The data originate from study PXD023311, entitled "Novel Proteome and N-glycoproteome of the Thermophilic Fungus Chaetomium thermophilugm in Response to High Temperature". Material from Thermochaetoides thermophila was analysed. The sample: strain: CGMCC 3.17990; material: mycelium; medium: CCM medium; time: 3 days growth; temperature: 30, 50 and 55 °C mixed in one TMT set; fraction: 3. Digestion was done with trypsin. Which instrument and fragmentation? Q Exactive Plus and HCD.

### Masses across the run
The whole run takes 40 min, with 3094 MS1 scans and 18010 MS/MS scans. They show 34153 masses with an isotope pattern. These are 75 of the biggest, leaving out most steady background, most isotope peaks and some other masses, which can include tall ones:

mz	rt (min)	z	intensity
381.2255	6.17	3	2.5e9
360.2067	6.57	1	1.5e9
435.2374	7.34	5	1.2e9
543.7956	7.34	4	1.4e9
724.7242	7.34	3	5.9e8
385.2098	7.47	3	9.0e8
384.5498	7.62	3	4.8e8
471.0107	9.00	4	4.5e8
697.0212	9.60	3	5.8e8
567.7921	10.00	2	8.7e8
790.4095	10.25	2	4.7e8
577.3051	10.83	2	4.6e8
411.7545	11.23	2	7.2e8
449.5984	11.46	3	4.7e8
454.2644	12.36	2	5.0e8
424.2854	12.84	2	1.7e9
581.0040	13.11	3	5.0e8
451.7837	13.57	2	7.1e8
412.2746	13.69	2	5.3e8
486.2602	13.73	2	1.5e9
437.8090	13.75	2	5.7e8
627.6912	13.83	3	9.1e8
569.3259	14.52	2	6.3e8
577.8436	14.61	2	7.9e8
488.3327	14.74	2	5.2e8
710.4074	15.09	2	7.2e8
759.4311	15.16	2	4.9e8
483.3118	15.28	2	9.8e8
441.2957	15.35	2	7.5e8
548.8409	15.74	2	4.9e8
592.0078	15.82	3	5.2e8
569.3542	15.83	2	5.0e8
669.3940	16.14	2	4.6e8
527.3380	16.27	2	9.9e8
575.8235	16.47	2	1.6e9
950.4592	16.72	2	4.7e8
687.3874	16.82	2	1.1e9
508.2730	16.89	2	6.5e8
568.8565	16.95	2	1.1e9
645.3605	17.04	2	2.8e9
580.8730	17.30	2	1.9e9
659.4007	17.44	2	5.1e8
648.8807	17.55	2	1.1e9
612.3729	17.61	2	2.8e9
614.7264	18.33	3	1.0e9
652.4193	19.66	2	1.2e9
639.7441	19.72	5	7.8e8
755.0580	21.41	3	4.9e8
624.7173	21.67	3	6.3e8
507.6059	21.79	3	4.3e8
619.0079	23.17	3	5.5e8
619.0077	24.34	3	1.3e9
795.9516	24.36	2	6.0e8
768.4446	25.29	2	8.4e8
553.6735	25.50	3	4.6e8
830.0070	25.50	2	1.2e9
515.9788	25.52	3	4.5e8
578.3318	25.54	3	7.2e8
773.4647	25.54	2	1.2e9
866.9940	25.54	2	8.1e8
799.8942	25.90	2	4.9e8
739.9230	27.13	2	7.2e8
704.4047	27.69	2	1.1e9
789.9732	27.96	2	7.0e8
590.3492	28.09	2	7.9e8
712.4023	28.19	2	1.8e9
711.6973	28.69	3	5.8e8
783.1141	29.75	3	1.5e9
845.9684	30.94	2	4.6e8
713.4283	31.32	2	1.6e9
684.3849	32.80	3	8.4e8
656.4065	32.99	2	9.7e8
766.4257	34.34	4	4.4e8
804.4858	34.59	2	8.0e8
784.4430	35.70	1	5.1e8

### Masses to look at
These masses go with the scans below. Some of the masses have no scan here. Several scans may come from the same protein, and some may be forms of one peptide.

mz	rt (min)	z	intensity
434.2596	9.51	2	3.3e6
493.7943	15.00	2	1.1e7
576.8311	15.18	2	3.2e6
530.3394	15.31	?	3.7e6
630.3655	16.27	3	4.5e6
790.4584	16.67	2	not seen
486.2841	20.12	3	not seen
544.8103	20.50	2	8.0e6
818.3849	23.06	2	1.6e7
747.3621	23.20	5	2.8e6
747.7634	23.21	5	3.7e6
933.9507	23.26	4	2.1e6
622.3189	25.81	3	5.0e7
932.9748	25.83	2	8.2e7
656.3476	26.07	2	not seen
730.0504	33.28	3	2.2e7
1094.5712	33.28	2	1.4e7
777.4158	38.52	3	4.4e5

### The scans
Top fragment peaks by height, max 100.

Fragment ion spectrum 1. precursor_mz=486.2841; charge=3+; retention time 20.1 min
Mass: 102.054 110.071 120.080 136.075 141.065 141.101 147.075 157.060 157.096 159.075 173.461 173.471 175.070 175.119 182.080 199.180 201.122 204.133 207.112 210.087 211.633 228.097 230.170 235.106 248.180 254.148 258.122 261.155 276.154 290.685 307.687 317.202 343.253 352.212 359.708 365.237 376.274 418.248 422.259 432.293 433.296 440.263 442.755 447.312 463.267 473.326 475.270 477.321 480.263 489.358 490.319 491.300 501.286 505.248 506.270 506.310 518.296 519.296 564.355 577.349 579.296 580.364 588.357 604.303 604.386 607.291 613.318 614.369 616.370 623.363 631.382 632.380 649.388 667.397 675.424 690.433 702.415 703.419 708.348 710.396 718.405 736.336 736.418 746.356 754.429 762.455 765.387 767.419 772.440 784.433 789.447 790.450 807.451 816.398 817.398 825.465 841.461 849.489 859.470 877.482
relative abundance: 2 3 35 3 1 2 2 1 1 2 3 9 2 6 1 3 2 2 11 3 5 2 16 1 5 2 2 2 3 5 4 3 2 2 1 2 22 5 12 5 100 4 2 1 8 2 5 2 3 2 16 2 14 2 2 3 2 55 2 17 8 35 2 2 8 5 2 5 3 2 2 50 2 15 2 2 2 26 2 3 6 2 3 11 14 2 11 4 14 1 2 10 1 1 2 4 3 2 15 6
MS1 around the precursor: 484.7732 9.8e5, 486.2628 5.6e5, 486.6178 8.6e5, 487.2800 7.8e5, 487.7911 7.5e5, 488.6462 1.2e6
First choice: (+229.16)-STTIASSFGK(+229.16) (confidence 99%)
From: Pantothenate kinase-like protein (CTHT_0014340, G0S1P5, Chaetomium thermophilum)
Matched peaks: 376.274: y1 | 433.296: y2 | 580.364: y3 | 290.685: y3^2 | 667.397: y4 | 754.429: y5 | 825.465: y6 | 317.202: b1 | 418.248: b2 | 519.296: b3 | 632.380: b4 | 703.419: b5 | 790.450: b6 | 877.482: b7 | 649.388: y4-H2O | 736.418: y5-H2O | 807.451: y6-H2O | 501.286: b3-H2O | 614.369: b4-H2O | 772.440: b6-H2O | 859.470: b7-H2O | 491.300: a3 | 604.386: a4 | 675.424: a5 | 762.455: a6 | 849.489: a7 | 141.065: int. AS-H2O | 147.075: int. SS-CO | 157.060: int. SS-H2O | 159.075: int. AS | 175.070: int. SS | 207.112: int. SF-CO | 235.106: int. SF | 120.080: F immonium | 230.170: cleaved tag

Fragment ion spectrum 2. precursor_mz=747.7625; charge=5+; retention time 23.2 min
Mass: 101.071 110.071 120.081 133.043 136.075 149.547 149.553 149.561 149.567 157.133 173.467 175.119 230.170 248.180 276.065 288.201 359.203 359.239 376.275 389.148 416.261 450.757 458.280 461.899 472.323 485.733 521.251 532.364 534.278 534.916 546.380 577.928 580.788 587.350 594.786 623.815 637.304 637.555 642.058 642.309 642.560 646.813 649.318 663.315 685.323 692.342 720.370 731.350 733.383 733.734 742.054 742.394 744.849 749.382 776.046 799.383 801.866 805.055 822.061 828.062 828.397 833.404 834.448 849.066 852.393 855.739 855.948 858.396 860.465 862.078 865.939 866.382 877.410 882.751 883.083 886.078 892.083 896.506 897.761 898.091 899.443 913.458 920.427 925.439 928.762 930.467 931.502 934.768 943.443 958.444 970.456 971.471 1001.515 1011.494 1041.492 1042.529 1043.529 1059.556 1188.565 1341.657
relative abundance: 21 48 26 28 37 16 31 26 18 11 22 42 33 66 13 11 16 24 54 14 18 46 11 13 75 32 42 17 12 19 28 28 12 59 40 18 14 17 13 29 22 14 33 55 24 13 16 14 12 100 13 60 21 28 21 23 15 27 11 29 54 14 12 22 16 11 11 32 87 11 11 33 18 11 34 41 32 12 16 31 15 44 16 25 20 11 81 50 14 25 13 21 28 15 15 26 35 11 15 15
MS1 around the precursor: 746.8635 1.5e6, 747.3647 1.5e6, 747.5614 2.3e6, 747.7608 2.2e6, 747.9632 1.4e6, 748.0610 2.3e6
First choice: (+229.16)-VEC(+57.02)QSHAFHYNEPLRVESC(+57.02)TQAIC(+57.02)DLALR selected as M+2 (confidence 99%)
From: Proteasome alpha-type subunits domain-containing protein (CTHT_0029600, G0S8E5, Chaetomium thermophilum)
Matched peaks: 175.119: y1 | 288.201: y2 | 359.239: y3 | 472.323: y4 | 587.350: y5 | 860.465: y7 | 931.502: y8 | 1059.556: y9 | 1001.515: y17^2 | 898.091: y22^3 | 458.280: b2 | 833.404: b5 | 970.456: b6 | 485.733: b6^2 | 1041.492: b7 | 521.251: b7^2 | 1188.565: b8 | 594.786: b8^2 | 663.315: b9^2 | 744.849: b10^2 | 801.866: b11^2 | 534.916: b11^3 | 866.382: b12^2 | 577.928: b12^3 | 971.471: b14^2 | 776.046: b17^3 | 805.055: b18^3 | 858.396: b19^3 | 892.083: b20^3 | 934.768: b21^3 | 958.444: b22^3 | 1042.529: y9-NH3 | 276.065: int. C(+57.02)D | 389.148: int. IC(+57.02)D | 101.071: Q immonium | 110.071: H immonium | 120.081: F immonium | 133.043: C(cam) immonium | 136.075: Y immonium | 230.170: cleaved tag | 1043.529: y9-NH3 isotope

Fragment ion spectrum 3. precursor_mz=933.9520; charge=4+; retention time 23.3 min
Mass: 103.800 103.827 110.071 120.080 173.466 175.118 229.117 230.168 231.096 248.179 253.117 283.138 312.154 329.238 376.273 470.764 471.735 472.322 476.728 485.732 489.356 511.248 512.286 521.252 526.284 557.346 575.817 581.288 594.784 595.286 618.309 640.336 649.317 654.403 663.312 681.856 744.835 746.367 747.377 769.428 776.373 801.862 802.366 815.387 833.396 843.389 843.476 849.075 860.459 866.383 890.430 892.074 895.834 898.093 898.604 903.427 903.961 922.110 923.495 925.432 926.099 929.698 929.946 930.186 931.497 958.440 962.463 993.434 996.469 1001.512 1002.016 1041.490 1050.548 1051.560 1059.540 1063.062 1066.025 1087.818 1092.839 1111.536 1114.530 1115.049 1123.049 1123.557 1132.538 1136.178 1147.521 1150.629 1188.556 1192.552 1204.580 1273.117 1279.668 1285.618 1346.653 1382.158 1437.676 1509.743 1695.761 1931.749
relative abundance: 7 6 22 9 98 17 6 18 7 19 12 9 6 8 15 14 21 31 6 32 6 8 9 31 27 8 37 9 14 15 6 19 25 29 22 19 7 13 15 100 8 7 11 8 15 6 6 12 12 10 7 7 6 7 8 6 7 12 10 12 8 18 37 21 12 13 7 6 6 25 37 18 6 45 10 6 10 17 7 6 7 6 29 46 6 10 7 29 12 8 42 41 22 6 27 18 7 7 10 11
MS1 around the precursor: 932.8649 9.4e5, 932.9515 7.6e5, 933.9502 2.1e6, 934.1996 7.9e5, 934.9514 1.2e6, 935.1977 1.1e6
First choice: (+229.16)-VEC(+57.02)QSHAFHYNEPLRVESC(+57.02)TQAIC(+57.02)DLALR (confidence 99%)
From: Proteasome alpha-type subunits domain-containing protein (CTHT_0029600, G0S8E5, Chaetomium thermophilum)
Matched peaks: 175.118: y1 | 472.322: y4 | 747.377: y6 | 860.459: y7 | 931.497: y8 | 1059.540: y9 | 1001.512: y17^2 | 1066.025: y18^2 | 1123.049: y19^2 | 1204.580: y20^2 | 1273.117: y21^2 | 849.075: y21^3 | 1346.653: y22^2 | 898.093: y22^3 | 1382.158: y23^2 | 996.469: y25^3 | 329.238: b1 | 618.309: b3 | 746.367: b4 | 833.396: b5 | 485.732: b6^2 | 1041.490: b7 | 521.252: b7^2 | 1188.556: b8 | 594.784: b8^2 | 663.312: b9^2 | 744.835: b10^2 | 801.862: b11^2 | 866.383: b12^2 | 892.074: b20^3 | 958.440: b22^3 | 1087.818: b25^3 | 1114.530: y19-NH3^2 | 815.387: b5-H2O | 476.728: b6-H2O^2 | 929.698: prec-NH3^4 | 110.071: H immonium | 120.080: F immonium | 230.168: cleaved tag | 595.286: b8^2 isotope | 802.366: b11^2 isotope | 929.946: prec-NH3^4 isotope | 1002.016: y17^2 isotope | 1123.557: y19^2 isotope

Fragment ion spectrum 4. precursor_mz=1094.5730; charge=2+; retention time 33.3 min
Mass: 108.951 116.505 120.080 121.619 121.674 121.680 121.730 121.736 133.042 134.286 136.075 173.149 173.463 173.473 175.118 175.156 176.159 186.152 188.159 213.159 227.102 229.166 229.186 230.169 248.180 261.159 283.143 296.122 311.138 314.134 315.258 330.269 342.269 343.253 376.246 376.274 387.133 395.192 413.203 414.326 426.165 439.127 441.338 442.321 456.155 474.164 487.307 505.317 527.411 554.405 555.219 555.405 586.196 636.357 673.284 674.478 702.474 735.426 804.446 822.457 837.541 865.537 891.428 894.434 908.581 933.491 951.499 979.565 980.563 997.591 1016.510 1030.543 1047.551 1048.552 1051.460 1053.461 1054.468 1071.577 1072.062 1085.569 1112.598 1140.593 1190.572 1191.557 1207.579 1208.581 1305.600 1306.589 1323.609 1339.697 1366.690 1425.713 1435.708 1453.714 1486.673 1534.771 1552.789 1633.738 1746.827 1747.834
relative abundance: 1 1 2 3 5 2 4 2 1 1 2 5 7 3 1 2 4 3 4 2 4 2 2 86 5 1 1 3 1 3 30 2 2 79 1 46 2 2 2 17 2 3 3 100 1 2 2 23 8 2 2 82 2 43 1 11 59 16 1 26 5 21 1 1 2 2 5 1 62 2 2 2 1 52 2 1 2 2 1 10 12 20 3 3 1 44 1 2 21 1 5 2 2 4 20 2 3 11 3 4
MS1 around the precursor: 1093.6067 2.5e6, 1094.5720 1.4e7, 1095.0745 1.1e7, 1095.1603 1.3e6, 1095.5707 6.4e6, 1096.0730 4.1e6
First choice: (+229.16)-LVLFYDC(+57.02)PESVMEK(+229.16) (confidence 99%)
From: Uridylate kinase (CTHT_0054350, G0SBP9, Chaetomium thermophilum)
Matched peaks: 376.274: y1 | 505.317: y2 | 636.357: y3 | 735.426: y4 | 822.457: y5 | 951.499: y6 | 1048.552: y7 | 1208.581: y8 | 1323.609: y9 | 1486.673: y10 | 1633.738: y11 | 1746.827: y12 | 343.253: b1 | 442.321: b2 | 555.405: b3 | 702.474: b4 | 865.537: b5 | 980.563: b6 | 1140.593: b7 | 1366.690: b9 | 1453.714: b10 | 1552.789: b11 | 487.307: y2-H2O | 804.446: y5-H2O | 933.491: y6-H2O | 1030.543: y7-H2O | 1190.572: y8-H2O | 1191.557: y8-NH3 | 1305.600: y9-H2O | 1306.589: y9-NH3 | 1435.708: b10-H2O | 1534.771: b11-H2O | 315.258: a1 | 414.326: a2 | 527.411: a3 | 674.478: a4 | 837.541: a5 | 1112.598: a7 | 1085.569: prec-H2O^2 | 213.159: int. VL | 227.102: int. PE | 261.159: int. LF | 283.143: int. FY-CO | 296.122: int. PES-H2O | 311.138: int. FY | 314.134: int. PES | 387.133: int. C(+57.02)PE | 413.203: int. PESV | 426.165: int. FYD | 439.127: int. YDC(+57.02) | 474.164: int. C(+57.02)PES | 586.196: int. FYDC(+57.02) | 673.284: int. PESVME | 120.080: F immonium | 133.042: C(cam) immonium | 136.075: Y immonium | 230.169: cleaved tag | 1747.834: y12 isotope

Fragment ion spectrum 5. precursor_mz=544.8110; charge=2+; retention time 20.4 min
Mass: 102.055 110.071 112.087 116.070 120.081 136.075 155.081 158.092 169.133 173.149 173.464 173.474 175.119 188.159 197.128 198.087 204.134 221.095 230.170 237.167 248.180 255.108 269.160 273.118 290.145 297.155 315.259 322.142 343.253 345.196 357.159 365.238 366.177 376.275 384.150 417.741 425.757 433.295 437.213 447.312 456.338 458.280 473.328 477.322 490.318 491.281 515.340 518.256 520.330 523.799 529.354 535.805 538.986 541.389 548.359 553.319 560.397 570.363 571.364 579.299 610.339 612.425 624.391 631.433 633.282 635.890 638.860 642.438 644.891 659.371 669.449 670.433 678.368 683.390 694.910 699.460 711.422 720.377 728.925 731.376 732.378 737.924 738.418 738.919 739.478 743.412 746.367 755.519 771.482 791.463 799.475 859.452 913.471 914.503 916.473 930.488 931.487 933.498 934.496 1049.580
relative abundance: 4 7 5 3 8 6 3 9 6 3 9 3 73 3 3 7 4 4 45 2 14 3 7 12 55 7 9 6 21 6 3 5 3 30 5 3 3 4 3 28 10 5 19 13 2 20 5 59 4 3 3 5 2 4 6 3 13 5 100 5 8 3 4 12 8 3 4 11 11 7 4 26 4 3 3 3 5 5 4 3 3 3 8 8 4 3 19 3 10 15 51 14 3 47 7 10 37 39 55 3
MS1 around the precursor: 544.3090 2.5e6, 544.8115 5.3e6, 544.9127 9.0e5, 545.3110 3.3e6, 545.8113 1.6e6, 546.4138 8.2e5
First choice: (+229.16)-LLDEVDR (confidence 85%) or (+229.16)-LLDVEDR (confidence 10%)
From: ethanolamine kinase (CTHT_0009900, G0S0G1, Chaetomium thermophilum)
Matched peaks (top candidate): 175.119: y1 | 290.145: y2 | 518.256: y4 | 633.282: y5 | 746.367: y6 | 343.253: b1 | 456.338: b2 | 571.364: b3 | 799.475: b5 | 914.503: b6 | 158.092: y1-NH3 | 273.118: y2-NH3 | 315.259: a1 | 771.482: a5 | 535.805: prec-H2O^2 | 102.055: E immonium | 112.087: R-NH3 immonium | 230.170: cleaved tag

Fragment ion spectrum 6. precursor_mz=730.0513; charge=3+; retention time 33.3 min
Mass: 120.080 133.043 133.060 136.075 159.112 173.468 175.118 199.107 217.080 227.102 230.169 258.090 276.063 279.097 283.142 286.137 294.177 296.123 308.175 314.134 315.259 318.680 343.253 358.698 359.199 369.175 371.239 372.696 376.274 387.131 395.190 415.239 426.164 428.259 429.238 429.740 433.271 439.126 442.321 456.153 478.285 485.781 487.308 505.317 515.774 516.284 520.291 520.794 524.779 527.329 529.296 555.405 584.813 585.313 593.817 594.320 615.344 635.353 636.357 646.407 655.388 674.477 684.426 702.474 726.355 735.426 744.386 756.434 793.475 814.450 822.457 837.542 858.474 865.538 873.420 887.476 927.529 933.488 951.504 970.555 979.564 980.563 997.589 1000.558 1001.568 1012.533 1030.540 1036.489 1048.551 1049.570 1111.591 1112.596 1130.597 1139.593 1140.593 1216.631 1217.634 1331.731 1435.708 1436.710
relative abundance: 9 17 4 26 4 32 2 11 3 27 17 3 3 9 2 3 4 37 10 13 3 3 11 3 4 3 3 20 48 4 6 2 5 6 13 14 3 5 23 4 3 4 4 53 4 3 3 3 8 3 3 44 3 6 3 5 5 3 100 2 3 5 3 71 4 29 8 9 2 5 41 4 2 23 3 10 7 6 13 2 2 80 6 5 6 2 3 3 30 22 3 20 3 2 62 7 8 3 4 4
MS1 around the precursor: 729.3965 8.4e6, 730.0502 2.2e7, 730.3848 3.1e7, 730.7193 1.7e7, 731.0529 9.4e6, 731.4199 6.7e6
Same neutral mass as scan 4, in a different charge state and at about the same time. The peaks in common include that scan's b7, y1, y2, y3, y4, y5, y6 and y7.
First choice: (+229.16)-LVLFYDC(+57.02)PESVMEK(+229.16) (confidence 99%)
From: Uridylate kinase (CTHT_0054350, G0SBP9, Chaetomium thermophilum)
Matched peaks: 376.274: y1 | 505.317: y2 | 636.357: y3 | 318.680: y3^2 | 735.426: y4 | 822.457: y5 | 951.504: y6 | 1048.551: y7 | 524.779: y7^2 | 343.253: b1 | 442.321: b2 | 555.405: b3 | 702.474: b4 | 865.538: b5 | 980.563: b6 | 1140.593: b7 | 487.308: y2-H2O | 933.488: y6-H2O | 1030.540: y7-H2O | 515.774: y7-H2O^2 | 1435.708: b10-H2O | 315.259: a1 | 674.477: a4 | 837.542: a5 | 1112.596: a7 | 199.107: int. PE-CO | 217.080: int. ES | 227.102: int. PE | 258.090: int. C(+57.02)P | 276.063: int. DC(+57.02) | 279.097: int. YD | 296.123: int. PES-H2O | 314.134: int. PES | 387.131: int. C(+57.02)PE | 426.164: int. FYD | 439.126: int. YDC(+57.02) | 120.080: F immonium | 133.043: C(cam) immonium | 136.075: Y immonium | 230.169: cleaved tag | 1436.710: b10-H2O isotope
Likely also present: (+229.16)-FTHELLSELMTQVGPVR/3 at m/z 729.40, with 175.118: y1 | 371.239: y3 | 428.259: y4 | 478.285: b2 | 527.329: y5 | 615.344: b3 | 655.388: y6 | 744.386: b4 | 756.434: y7 | 887.476: y8 | 970.555: b6 | 1000.558: y9 | 1216.631: y11

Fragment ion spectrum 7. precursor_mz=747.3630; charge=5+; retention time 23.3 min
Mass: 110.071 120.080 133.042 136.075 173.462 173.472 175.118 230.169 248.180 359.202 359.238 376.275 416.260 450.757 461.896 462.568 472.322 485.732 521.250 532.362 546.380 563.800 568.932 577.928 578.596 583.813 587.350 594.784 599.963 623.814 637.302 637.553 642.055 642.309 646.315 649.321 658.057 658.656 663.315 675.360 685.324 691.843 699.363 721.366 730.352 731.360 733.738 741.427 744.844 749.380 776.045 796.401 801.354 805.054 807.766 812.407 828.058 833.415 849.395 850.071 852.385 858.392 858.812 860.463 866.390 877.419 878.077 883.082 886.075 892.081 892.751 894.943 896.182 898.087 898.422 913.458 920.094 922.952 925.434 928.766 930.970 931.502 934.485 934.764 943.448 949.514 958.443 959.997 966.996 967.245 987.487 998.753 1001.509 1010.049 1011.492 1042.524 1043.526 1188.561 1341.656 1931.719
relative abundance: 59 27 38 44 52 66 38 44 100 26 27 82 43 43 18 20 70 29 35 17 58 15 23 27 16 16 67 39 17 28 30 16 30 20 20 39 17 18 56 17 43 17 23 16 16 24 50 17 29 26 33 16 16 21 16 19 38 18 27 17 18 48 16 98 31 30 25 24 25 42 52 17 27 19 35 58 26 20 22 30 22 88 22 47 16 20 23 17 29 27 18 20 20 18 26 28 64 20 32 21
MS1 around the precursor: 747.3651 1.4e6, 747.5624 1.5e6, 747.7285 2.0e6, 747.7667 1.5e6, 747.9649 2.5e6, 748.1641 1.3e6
Same neutral mass as scan 3, at another charge and at about the same time. Shared peaks include scan 3's b12^2, b20^3, b22^3, y1, y4, y7, y8 and y17^2.
First choice: (+229.16)-VEC(+57.02)QSHAFHYNEPLRVESC(+57.02)TQAIC(+57.02)DLALR (confidence 99%)
From: Proteasome alpha-type subunits domain-containing protein (CTHT_0029600, G0S8E5, Chaetomium thermophilum)
Matched peaks: 175.118: y1 | 359.238: y3 | 472.322: y4 | 587.350: y5 | 860.463: y7 | 931.502: y8 | 1001.509: y17^2 | 485.732: b6^2 | 521.250: b7^2 | 1188.561: b8 | 594.784: b8^2 | 663.315: b9^2 | 744.844: b10^2 | 866.390: b12^2 | 577.928: b12^3 | 776.045: b17^3 | 805.054: b18^3 | 858.392: b19^3 | 892.081: b20^3 | 934.764: b21^3 | 958.443: b22^3 | 730.352: y6-NH3 | 1042.524: y9-NH3 | 110.071: H immonium | 120.080: F immonium | 133.042: C(cam) immonium | 136.075: Y immonium | 230.169: cleaved tag

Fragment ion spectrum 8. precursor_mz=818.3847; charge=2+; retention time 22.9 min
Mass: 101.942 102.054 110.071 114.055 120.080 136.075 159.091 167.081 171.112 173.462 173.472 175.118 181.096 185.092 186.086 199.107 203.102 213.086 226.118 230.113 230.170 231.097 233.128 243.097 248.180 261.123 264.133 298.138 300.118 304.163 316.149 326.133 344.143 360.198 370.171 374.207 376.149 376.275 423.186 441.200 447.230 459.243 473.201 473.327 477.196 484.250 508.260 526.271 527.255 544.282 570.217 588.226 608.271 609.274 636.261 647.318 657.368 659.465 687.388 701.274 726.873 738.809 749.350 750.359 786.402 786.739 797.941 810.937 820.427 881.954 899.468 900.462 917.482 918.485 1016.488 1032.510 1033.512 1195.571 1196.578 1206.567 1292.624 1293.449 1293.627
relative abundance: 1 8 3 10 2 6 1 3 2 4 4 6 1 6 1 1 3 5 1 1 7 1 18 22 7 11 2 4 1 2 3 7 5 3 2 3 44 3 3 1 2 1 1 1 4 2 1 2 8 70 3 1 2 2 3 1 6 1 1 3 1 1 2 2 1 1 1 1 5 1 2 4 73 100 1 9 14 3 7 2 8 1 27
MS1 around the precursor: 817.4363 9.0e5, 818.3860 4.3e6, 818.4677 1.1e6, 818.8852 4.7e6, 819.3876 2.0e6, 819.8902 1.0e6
First choice: (+42.01)-AETPYDPYIPSGQR (confidence 99%)
From: V-SNARE coiled-coil homology domain-containing protein (CTHT_0014800, G0S1U0, Chaetomium thermophilum)
Matched peaks: 175.118: y1 | 360.198: y3 | 447.230: y4 | 544.282: y5 | 657.368: y6 | 820.427: y7 | 917.482: y8 | 459.243: y8^2 | 1032.510: y9 | 1195.571: y10 | 1292.624: y11 | 114.055: b1 | 243.097: b2 | 344.143: b3 | 441.200: b4 | 526.271: y5-H2O | 527.255: y5-NH3 | 899.468: y8-H2O | 900.462: y8-NH3 | 326.133: b3-H2O | 423.186: b4-H2O | 701.274: b6-H2O | 316.149: a3 | 167.081: int. PS-H2O | 171.112: int. TP-CO | 181.096: int. TP-H2O | 185.092: int. PS | 186.086: int. GQ | 199.107: int. TP | 203.102: int. ET-CO | 213.086: int. DP | 231.097: int. ET | 233.128: int. PY-CO | 261.123: int. PY | 370.171: int. PSGQ | 374.207: int. PYI | 376.149: int. PYD | 473.201: int. PYDP | 477.196: int. TPYD | 636.261: int. PYDPY | 749.350: int. PYDPYI | 102.054: E immonium | 136.075: Y immonium

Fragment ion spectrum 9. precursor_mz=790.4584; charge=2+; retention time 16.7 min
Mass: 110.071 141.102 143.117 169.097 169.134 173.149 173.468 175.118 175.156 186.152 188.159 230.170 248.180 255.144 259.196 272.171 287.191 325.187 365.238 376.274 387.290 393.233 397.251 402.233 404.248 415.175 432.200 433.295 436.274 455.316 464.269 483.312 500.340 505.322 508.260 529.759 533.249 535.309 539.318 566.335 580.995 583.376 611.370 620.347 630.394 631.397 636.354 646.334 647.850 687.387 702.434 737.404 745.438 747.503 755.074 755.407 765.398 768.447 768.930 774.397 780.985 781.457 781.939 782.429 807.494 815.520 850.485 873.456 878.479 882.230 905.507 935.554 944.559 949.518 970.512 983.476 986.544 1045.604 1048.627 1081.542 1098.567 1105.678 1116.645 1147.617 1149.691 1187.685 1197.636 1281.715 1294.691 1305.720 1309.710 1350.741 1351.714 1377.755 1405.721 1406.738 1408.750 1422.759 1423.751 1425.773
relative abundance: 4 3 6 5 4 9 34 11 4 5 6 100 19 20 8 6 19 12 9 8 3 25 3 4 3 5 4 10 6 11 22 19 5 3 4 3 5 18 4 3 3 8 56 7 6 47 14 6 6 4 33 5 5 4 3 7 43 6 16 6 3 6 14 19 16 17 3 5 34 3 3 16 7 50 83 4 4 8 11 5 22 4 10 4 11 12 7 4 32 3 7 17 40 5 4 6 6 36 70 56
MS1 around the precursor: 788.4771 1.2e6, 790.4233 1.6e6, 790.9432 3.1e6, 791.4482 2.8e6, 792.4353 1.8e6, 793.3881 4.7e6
First choice: unknown
Several fragments fit a peptide of similar m/z: (+229.16)-GPVQPVQITC(+57.02)PR/2 at m/z 790.94, with 175.118: y1 | 272.171: y2 | 432.200: y3 | 483.312: b3 | 533.249: y4 | 611.370: b4 | 646.334: y5 | 774.397: y6 | 807.494: b6 | 873.456: y7 | 935.554: b7 | 970.512: y8 | 1098.567: y9 | 1197.636: y10 | 1294.691: y11 | 1309.710: b10

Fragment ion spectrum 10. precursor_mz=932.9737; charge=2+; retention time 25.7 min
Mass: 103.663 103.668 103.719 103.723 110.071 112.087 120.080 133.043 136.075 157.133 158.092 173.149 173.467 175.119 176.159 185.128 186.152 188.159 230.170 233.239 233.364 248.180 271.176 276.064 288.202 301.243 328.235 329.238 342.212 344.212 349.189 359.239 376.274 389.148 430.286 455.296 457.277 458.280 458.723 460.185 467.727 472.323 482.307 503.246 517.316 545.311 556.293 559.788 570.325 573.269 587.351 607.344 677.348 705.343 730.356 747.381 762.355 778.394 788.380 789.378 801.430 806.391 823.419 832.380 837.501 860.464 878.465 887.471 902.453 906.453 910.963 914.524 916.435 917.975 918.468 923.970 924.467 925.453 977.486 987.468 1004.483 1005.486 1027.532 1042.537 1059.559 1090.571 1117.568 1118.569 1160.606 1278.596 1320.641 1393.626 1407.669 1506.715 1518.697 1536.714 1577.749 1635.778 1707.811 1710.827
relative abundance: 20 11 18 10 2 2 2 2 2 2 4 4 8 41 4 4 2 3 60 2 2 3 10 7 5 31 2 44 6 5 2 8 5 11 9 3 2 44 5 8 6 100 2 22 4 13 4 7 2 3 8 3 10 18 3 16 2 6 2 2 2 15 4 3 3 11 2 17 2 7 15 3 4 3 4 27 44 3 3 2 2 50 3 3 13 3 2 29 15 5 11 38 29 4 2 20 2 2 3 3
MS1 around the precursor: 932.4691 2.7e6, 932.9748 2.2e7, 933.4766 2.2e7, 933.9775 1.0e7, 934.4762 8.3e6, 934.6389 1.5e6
Compared with scan 7, the neutral mass is about 1867.85 Da lighter. Recurring here: that scan's y1, y3, y4, y5 and y7.
First choice: (+229.16)-VESC(+57.02)TQAIC(+57.02)DLALR (confidence 99%)
From: Proteasome alpha-type subunits domain-containing protein (CTHT_0029600, G0S8E5, Chaetomium thermophilum)
Matched peaks: 175.119: y1 | 288.202: y2 | 359.239: y3 | 472.323: y4 | 587.351: y5 | 747.381: y6 | 860.464: y7 | 1059.559: y9 | 1160.606: y10 | 1320.641: y11 | 1407.669: y12 | 1536.714: y13 | 329.238: b1 | 458.280: b2 | 545.311: b3 | 705.343: b4 | 806.391: b5 | 1005.486: b7 | 1118.569: b8 | 1278.596: b9 | 1393.626: b10 | 1506.715: b11 | 1577.749: b12 | 158.092: y1-NH3 | 271.176: y2-NH3 | 342.212: y3-NH3 | 455.296: y4-NH3 | 570.325: y5-NH3 | 730.356: y6-NH3 | 1042.537: y9-NH3 | 1518.697: y13-H2O | 788.380: b5-H2O | 916.435: b6-H2O | 987.468: b7-H2O | 301.243: a1 | 430.286: a2 | 517.316: a3 | 677.348: a4 | 778.394: a5 | 977.486: a7 | 1090.571: a8 | 923.970: prec-H2O^2 | 924.467: prec-NH3^2 | 157.133: int. AI-CO | 185.128: int. AI | 276.064: int. C(+57.02)D | 389.148: int. IC(+57.02)D | 460.185: int. AIC(+57.02)D | 112.087: R-NH3 immonium | 133.043: C(cam) immonium | 230.170: cleaved tag | 789.378: b5-H2O isotope

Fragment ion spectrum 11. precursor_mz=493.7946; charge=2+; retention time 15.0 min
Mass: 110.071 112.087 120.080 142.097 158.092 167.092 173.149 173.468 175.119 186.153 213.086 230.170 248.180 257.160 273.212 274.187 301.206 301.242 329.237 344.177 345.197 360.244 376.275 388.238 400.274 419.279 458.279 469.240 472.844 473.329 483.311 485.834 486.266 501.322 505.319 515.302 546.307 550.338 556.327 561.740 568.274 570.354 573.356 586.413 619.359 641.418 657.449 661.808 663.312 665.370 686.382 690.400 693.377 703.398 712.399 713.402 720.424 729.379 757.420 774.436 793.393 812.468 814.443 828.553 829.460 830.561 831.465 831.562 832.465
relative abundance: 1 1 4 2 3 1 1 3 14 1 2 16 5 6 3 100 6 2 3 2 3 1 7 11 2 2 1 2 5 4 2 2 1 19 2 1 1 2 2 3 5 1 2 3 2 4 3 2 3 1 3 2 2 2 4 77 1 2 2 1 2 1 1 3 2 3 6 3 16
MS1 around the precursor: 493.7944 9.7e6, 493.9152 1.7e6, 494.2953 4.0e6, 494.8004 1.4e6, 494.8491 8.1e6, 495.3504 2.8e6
First choice: (+229.16)-ASLPDVR (confidence 95%)
From: Gaba permease-like protein (CTHT_0007810, G0RYT3, Chaetomium thermophilum)
Matched peaks: 175.119: y1 | 274.187: y2 | 486.266: y4 | 686.382: y6 | 301.206: b1 | 388.238: b2 | 501.322: b3 | 713.402: b5 | 812.468: b6 | 158.092: y1-NH3 | 257.160: y2-NH3 | 469.240: y4-NH3 | 483.311: b3-H2O | 273.212: a1 | 360.244: a2 | 473.329: a3 | 213.086: int. PD | 112.087: R-NH3 immonium | 230.170: cleaved tag

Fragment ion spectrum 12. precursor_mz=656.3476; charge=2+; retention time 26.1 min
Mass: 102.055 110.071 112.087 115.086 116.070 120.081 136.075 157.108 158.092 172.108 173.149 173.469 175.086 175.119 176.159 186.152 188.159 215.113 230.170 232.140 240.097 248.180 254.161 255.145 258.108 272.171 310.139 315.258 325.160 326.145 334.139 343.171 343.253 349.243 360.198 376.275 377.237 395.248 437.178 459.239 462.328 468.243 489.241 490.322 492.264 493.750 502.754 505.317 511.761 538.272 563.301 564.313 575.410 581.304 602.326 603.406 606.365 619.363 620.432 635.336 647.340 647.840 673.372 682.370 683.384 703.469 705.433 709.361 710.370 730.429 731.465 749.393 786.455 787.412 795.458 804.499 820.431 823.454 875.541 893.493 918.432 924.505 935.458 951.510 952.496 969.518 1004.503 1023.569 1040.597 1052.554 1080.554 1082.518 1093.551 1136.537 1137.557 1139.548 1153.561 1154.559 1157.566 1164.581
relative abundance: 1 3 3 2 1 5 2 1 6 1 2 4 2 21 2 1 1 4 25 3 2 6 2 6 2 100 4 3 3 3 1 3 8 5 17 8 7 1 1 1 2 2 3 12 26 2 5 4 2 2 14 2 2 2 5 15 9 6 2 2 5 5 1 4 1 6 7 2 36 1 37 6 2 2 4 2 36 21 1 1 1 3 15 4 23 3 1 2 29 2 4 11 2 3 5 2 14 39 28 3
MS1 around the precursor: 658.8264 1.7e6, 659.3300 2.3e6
First choice: (+229.16)-FDAFIEQGR (confidence 99%)
From: Kinetochore protein SPC25 (CTHT_0002500, G0RZC7, Chaetomium thermophilum)
Matched peaks: 175.119: y1 | 232.140: y2 | 360.198: y3 | 489.241: y4 | 602.326: y5 | 749.393: y6 | 820.431: y7 | 935.458: y8 | 377.237: b1 | 492.264: b2 | 563.301: b3 | 710.370: b4 | 823.454: b5 | 952.496: b6 | 1080.554: b7 | 157.108: y1-H2O | 158.092: y1-NH3 | 215.113: y2-NH3 | 343.171: y3-NH3 | 918.432: y8-NH3 | 349.243: a1 | 682.370: a4 | 795.458: a5 | 924.505: a6 | 1052.554: a7 | 647.340: prec-H2O^2 | 647.840: prec-NH3^2 | 334.139: int. DAF | 102.055: E immonium | 112.087: R-NH3 immonium | 120.081: F immonium | 230.170: cleaved tag

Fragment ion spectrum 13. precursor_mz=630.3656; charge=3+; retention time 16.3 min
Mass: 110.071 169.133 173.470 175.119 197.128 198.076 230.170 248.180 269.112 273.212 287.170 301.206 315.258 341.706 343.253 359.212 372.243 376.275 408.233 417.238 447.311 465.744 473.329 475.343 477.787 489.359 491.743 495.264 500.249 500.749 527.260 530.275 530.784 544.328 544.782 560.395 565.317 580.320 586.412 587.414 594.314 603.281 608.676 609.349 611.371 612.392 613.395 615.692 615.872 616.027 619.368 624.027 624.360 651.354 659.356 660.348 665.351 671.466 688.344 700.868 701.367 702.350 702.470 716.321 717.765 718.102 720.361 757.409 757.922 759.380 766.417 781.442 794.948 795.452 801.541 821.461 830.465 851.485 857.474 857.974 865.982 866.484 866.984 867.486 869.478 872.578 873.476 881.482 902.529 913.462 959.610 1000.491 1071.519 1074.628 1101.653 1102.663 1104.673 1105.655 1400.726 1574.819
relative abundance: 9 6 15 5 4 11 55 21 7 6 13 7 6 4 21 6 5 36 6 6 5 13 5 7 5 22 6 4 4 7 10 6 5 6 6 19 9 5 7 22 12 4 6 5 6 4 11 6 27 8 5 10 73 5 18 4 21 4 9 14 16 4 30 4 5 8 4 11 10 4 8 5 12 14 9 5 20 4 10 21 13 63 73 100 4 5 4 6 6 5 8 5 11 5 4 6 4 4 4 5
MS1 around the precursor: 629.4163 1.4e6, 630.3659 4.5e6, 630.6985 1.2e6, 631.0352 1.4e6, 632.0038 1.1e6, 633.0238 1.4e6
First choice: (+229.16)-AAATDRDSAVAAALK(+229.16) (confidence 99%)
From: ATP-dependent DNA helicase II subunit 1 (CTHT_0032510, G0S575, Chaetomium thermophilum)
Matched peaks: 376.275: y1 | 489.359: y2 | 560.395: y3 | 702.470: y5 | 801.541: y6 | 872.578: y7 | 959.610: y8 | 1074.628: y9 | 615.872: y10^2 | 794.948: y14^2 | 301.206: b1 | 372.243: b2 | 544.328: b4 | 659.356: b5 | 408.233: b6^2 | 465.744: b7^2 | 544.782: b9^2 | 594.314: b10^2 | 665.351: b12^2 | 1400.726: b13 | 700.868: b13^2 | 757.409: b14^2 | 913.462: b7-NH3 | 1000.491: b8-NH3 | 500.749: b8-NH3^2 | 1071.519: b9-NH3 | 273.212: a1 | 624.360: prec-H2O^3 | 230.170: cleaved tag | 701.367: b13^2 isotope | 795.452: y14^2 isotope

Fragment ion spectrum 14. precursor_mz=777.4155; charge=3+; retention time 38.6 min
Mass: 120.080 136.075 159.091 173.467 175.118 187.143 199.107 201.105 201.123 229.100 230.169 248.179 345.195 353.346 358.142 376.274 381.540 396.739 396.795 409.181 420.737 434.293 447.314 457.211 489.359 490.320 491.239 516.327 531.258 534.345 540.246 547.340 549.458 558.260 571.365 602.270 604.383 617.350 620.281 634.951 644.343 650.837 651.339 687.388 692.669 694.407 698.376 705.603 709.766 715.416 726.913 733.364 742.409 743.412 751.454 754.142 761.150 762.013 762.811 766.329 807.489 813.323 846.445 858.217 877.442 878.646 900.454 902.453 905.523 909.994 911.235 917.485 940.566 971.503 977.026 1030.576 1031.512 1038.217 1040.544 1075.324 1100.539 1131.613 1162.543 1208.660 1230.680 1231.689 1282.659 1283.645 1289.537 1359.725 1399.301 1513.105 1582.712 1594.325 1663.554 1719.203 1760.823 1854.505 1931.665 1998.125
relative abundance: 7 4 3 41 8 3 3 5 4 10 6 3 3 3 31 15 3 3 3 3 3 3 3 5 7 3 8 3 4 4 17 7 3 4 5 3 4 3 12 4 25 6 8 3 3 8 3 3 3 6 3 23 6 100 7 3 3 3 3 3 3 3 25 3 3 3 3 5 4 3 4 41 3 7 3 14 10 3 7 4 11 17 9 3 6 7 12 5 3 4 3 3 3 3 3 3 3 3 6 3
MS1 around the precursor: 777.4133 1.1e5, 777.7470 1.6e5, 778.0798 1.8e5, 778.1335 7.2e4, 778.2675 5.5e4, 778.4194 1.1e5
First choice: (+229.16)-N(+0.98)GEIVPMEVTIALLENAMR (confidence 99%)
From: Uridylate kinase (CTHT_0054350, G0SBP9, Chaetomium thermophilum)
Matched peaks: 175.118: y1 | 491.239: y4 | 620.281: y5 | 733.364: y6 | 846.445: y7 | 917.485: y8 | 1030.576: y9 | 1131.613: y10 | 1230.680: y11 | 1359.725: y12 | 345.195: b1 | 531.258: b3 | 644.343: b4 | 743.412: b5 | 971.503: b7 | 1100.539: b8 | 602.270: y5-H2O | 900.454: y8-NH3 | 1282.659: b10-H2O | 1283.645: b10-NH3 | 715.416: a5 | 201.105: int. PM-CO | 201.123: int. VT | 229.100: int. PM | 358.142: int. PME | 457.211: int. VPME | 558.260: int. PMEVT | 230.169: cleaved tag | 1231.689: y11 isotope

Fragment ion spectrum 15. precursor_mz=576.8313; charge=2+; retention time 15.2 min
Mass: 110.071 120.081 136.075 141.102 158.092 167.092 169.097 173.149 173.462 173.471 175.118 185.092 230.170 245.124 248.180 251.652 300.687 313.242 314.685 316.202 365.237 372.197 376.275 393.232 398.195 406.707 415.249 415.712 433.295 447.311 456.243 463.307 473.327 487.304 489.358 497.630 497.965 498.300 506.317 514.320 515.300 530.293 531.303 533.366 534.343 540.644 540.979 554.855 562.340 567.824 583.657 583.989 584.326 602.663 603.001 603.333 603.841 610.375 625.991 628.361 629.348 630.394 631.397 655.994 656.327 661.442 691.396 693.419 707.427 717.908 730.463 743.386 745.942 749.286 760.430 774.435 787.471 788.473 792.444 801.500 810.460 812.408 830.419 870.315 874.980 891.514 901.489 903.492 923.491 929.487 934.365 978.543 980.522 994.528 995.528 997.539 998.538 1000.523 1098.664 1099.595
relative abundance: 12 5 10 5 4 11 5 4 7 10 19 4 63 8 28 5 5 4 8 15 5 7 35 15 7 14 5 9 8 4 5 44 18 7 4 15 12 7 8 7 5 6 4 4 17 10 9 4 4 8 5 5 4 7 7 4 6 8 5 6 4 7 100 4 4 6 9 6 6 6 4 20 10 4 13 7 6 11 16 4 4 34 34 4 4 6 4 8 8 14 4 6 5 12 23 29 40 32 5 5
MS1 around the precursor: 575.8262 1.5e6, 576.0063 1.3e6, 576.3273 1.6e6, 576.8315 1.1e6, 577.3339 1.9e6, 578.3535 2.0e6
First choice: (+229.16)-YGAGLTVSR (confidence 55%)
From: GPI-anchored wall transfer protein (CTHT_0073350, G0SHU0, Chaetomium thermophilum), if the peptide is right
Matched peaks: 175.118: y1 | 760.430: y8 | 393.232: b1 | 691.396: b5 | 792.444: b6 | 891.514: b7 | 978.543: b8 | 158.092: y1-NH3 | 245.124: y2-NH3 | 774.435: b6-H2O | 365.237: a1 | 567.824: prec-H2O^2 | 136.075: Y immonium | 230.170: cleaved tag

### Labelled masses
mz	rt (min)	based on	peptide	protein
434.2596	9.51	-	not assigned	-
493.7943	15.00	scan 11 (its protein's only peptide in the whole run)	(+229.16)-ASLPDVR	Gaba permease-like protein (G0RYT3) (rests on one peptide)
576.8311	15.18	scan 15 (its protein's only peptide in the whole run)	(+229.16)-YGAGLTVSR (uncertain)	GPI-anchored wall transfer protein (G0SHU0), if the peptide is right (rests on one peptide)
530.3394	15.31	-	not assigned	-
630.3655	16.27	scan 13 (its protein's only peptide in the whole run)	(+229.16)-AAATDRDSAVAAALK(+229.16)	ATP-dependent DNA helicase II subunit 1 (G0S575) (rests on one peptide)
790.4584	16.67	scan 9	not assigned	-
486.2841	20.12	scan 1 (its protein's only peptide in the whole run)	(+229.16)-STTIASSFGK(+229.16)	Pantothenate kinase-like protein (G0S1P5) (rests on one peptide)
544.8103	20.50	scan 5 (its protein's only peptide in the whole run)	(+229.16)-LLDEVDR	ethanolamine kinase (G0S0G1) (rests on one peptide)
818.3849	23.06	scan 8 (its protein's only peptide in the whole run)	(+42.01)-AETPYDPYIPSGQR	V-SNARE coiled-coil homology domain-containing protein (G0S1U0) (rests on one peptide)
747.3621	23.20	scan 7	(+229.16)-VEC(+57.02)QSHAFHYNEPLRVESC(+57.02)TQAIC(+57.02)DLALR	Proteasome alpha-type subunits domain-containing protein (G0S8E5)
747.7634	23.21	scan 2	(+229.16)-VEC(+57.02)QSHAFHYNEPLRVESC(+57.02)TQAIC(+57.02)DLALR selected as M+2	Proteasome alpha-type subunits domain-containing protein (G0S8E5)
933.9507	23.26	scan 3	(+229.16)-VEC(+57.02)QSHAFHYNEPLRVESC(+57.02)TQAIC(+57.02)DLALR	Proteasome alpha-type subunits domain-containing protein (G0S8E5)
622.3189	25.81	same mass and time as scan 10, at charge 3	(+229.16)-VESC(+57.02)TQAIC(+57.02)DLALR	Proteasome alpha-type subunits domain-containing protein (G0S8E5)
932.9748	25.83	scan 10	(+229.16)-VESC(+57.02)TQAIC(+57.02)DLALR	Proteasome alpha-type subunits domain-containing protein (G0S8E5)
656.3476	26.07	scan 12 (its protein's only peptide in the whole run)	(+229.16)-FDAFIEQGR	Kinetochore protein SPC25 (G0RZC7) (rests on one peptide)
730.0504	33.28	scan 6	(+229.16)-LVLFYDC(+57.02)PESVMEK(+229.16)	Uridylate kinase (G0SBP9)
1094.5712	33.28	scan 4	(+229.16)-LVLFYDC(+57.02)PESVMEK(+229.16)	Uridylate kinase (G0SBP9)
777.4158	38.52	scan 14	(+229.16)-N(+0.98)GEIVPMEVTIALLENAMR	Uridylate kinase (G0SBP9)

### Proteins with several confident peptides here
- Scans 2, 3, 7 and 10: 2 peptides of Proteasome alpha-type subunits domain-containing protein (CTHT_0029600, G0S8E5, Chaetomium thermophilum). These scans cover residues 110-138 of its 261 residues.
- Scans 4, 6 and 14: 2 peptides of Uridylate kinase (CTHT_0054350, G0SBP9, Chaetomium thermophilum). These scans cover residues 215-233 and 268-281 of its 352 residues.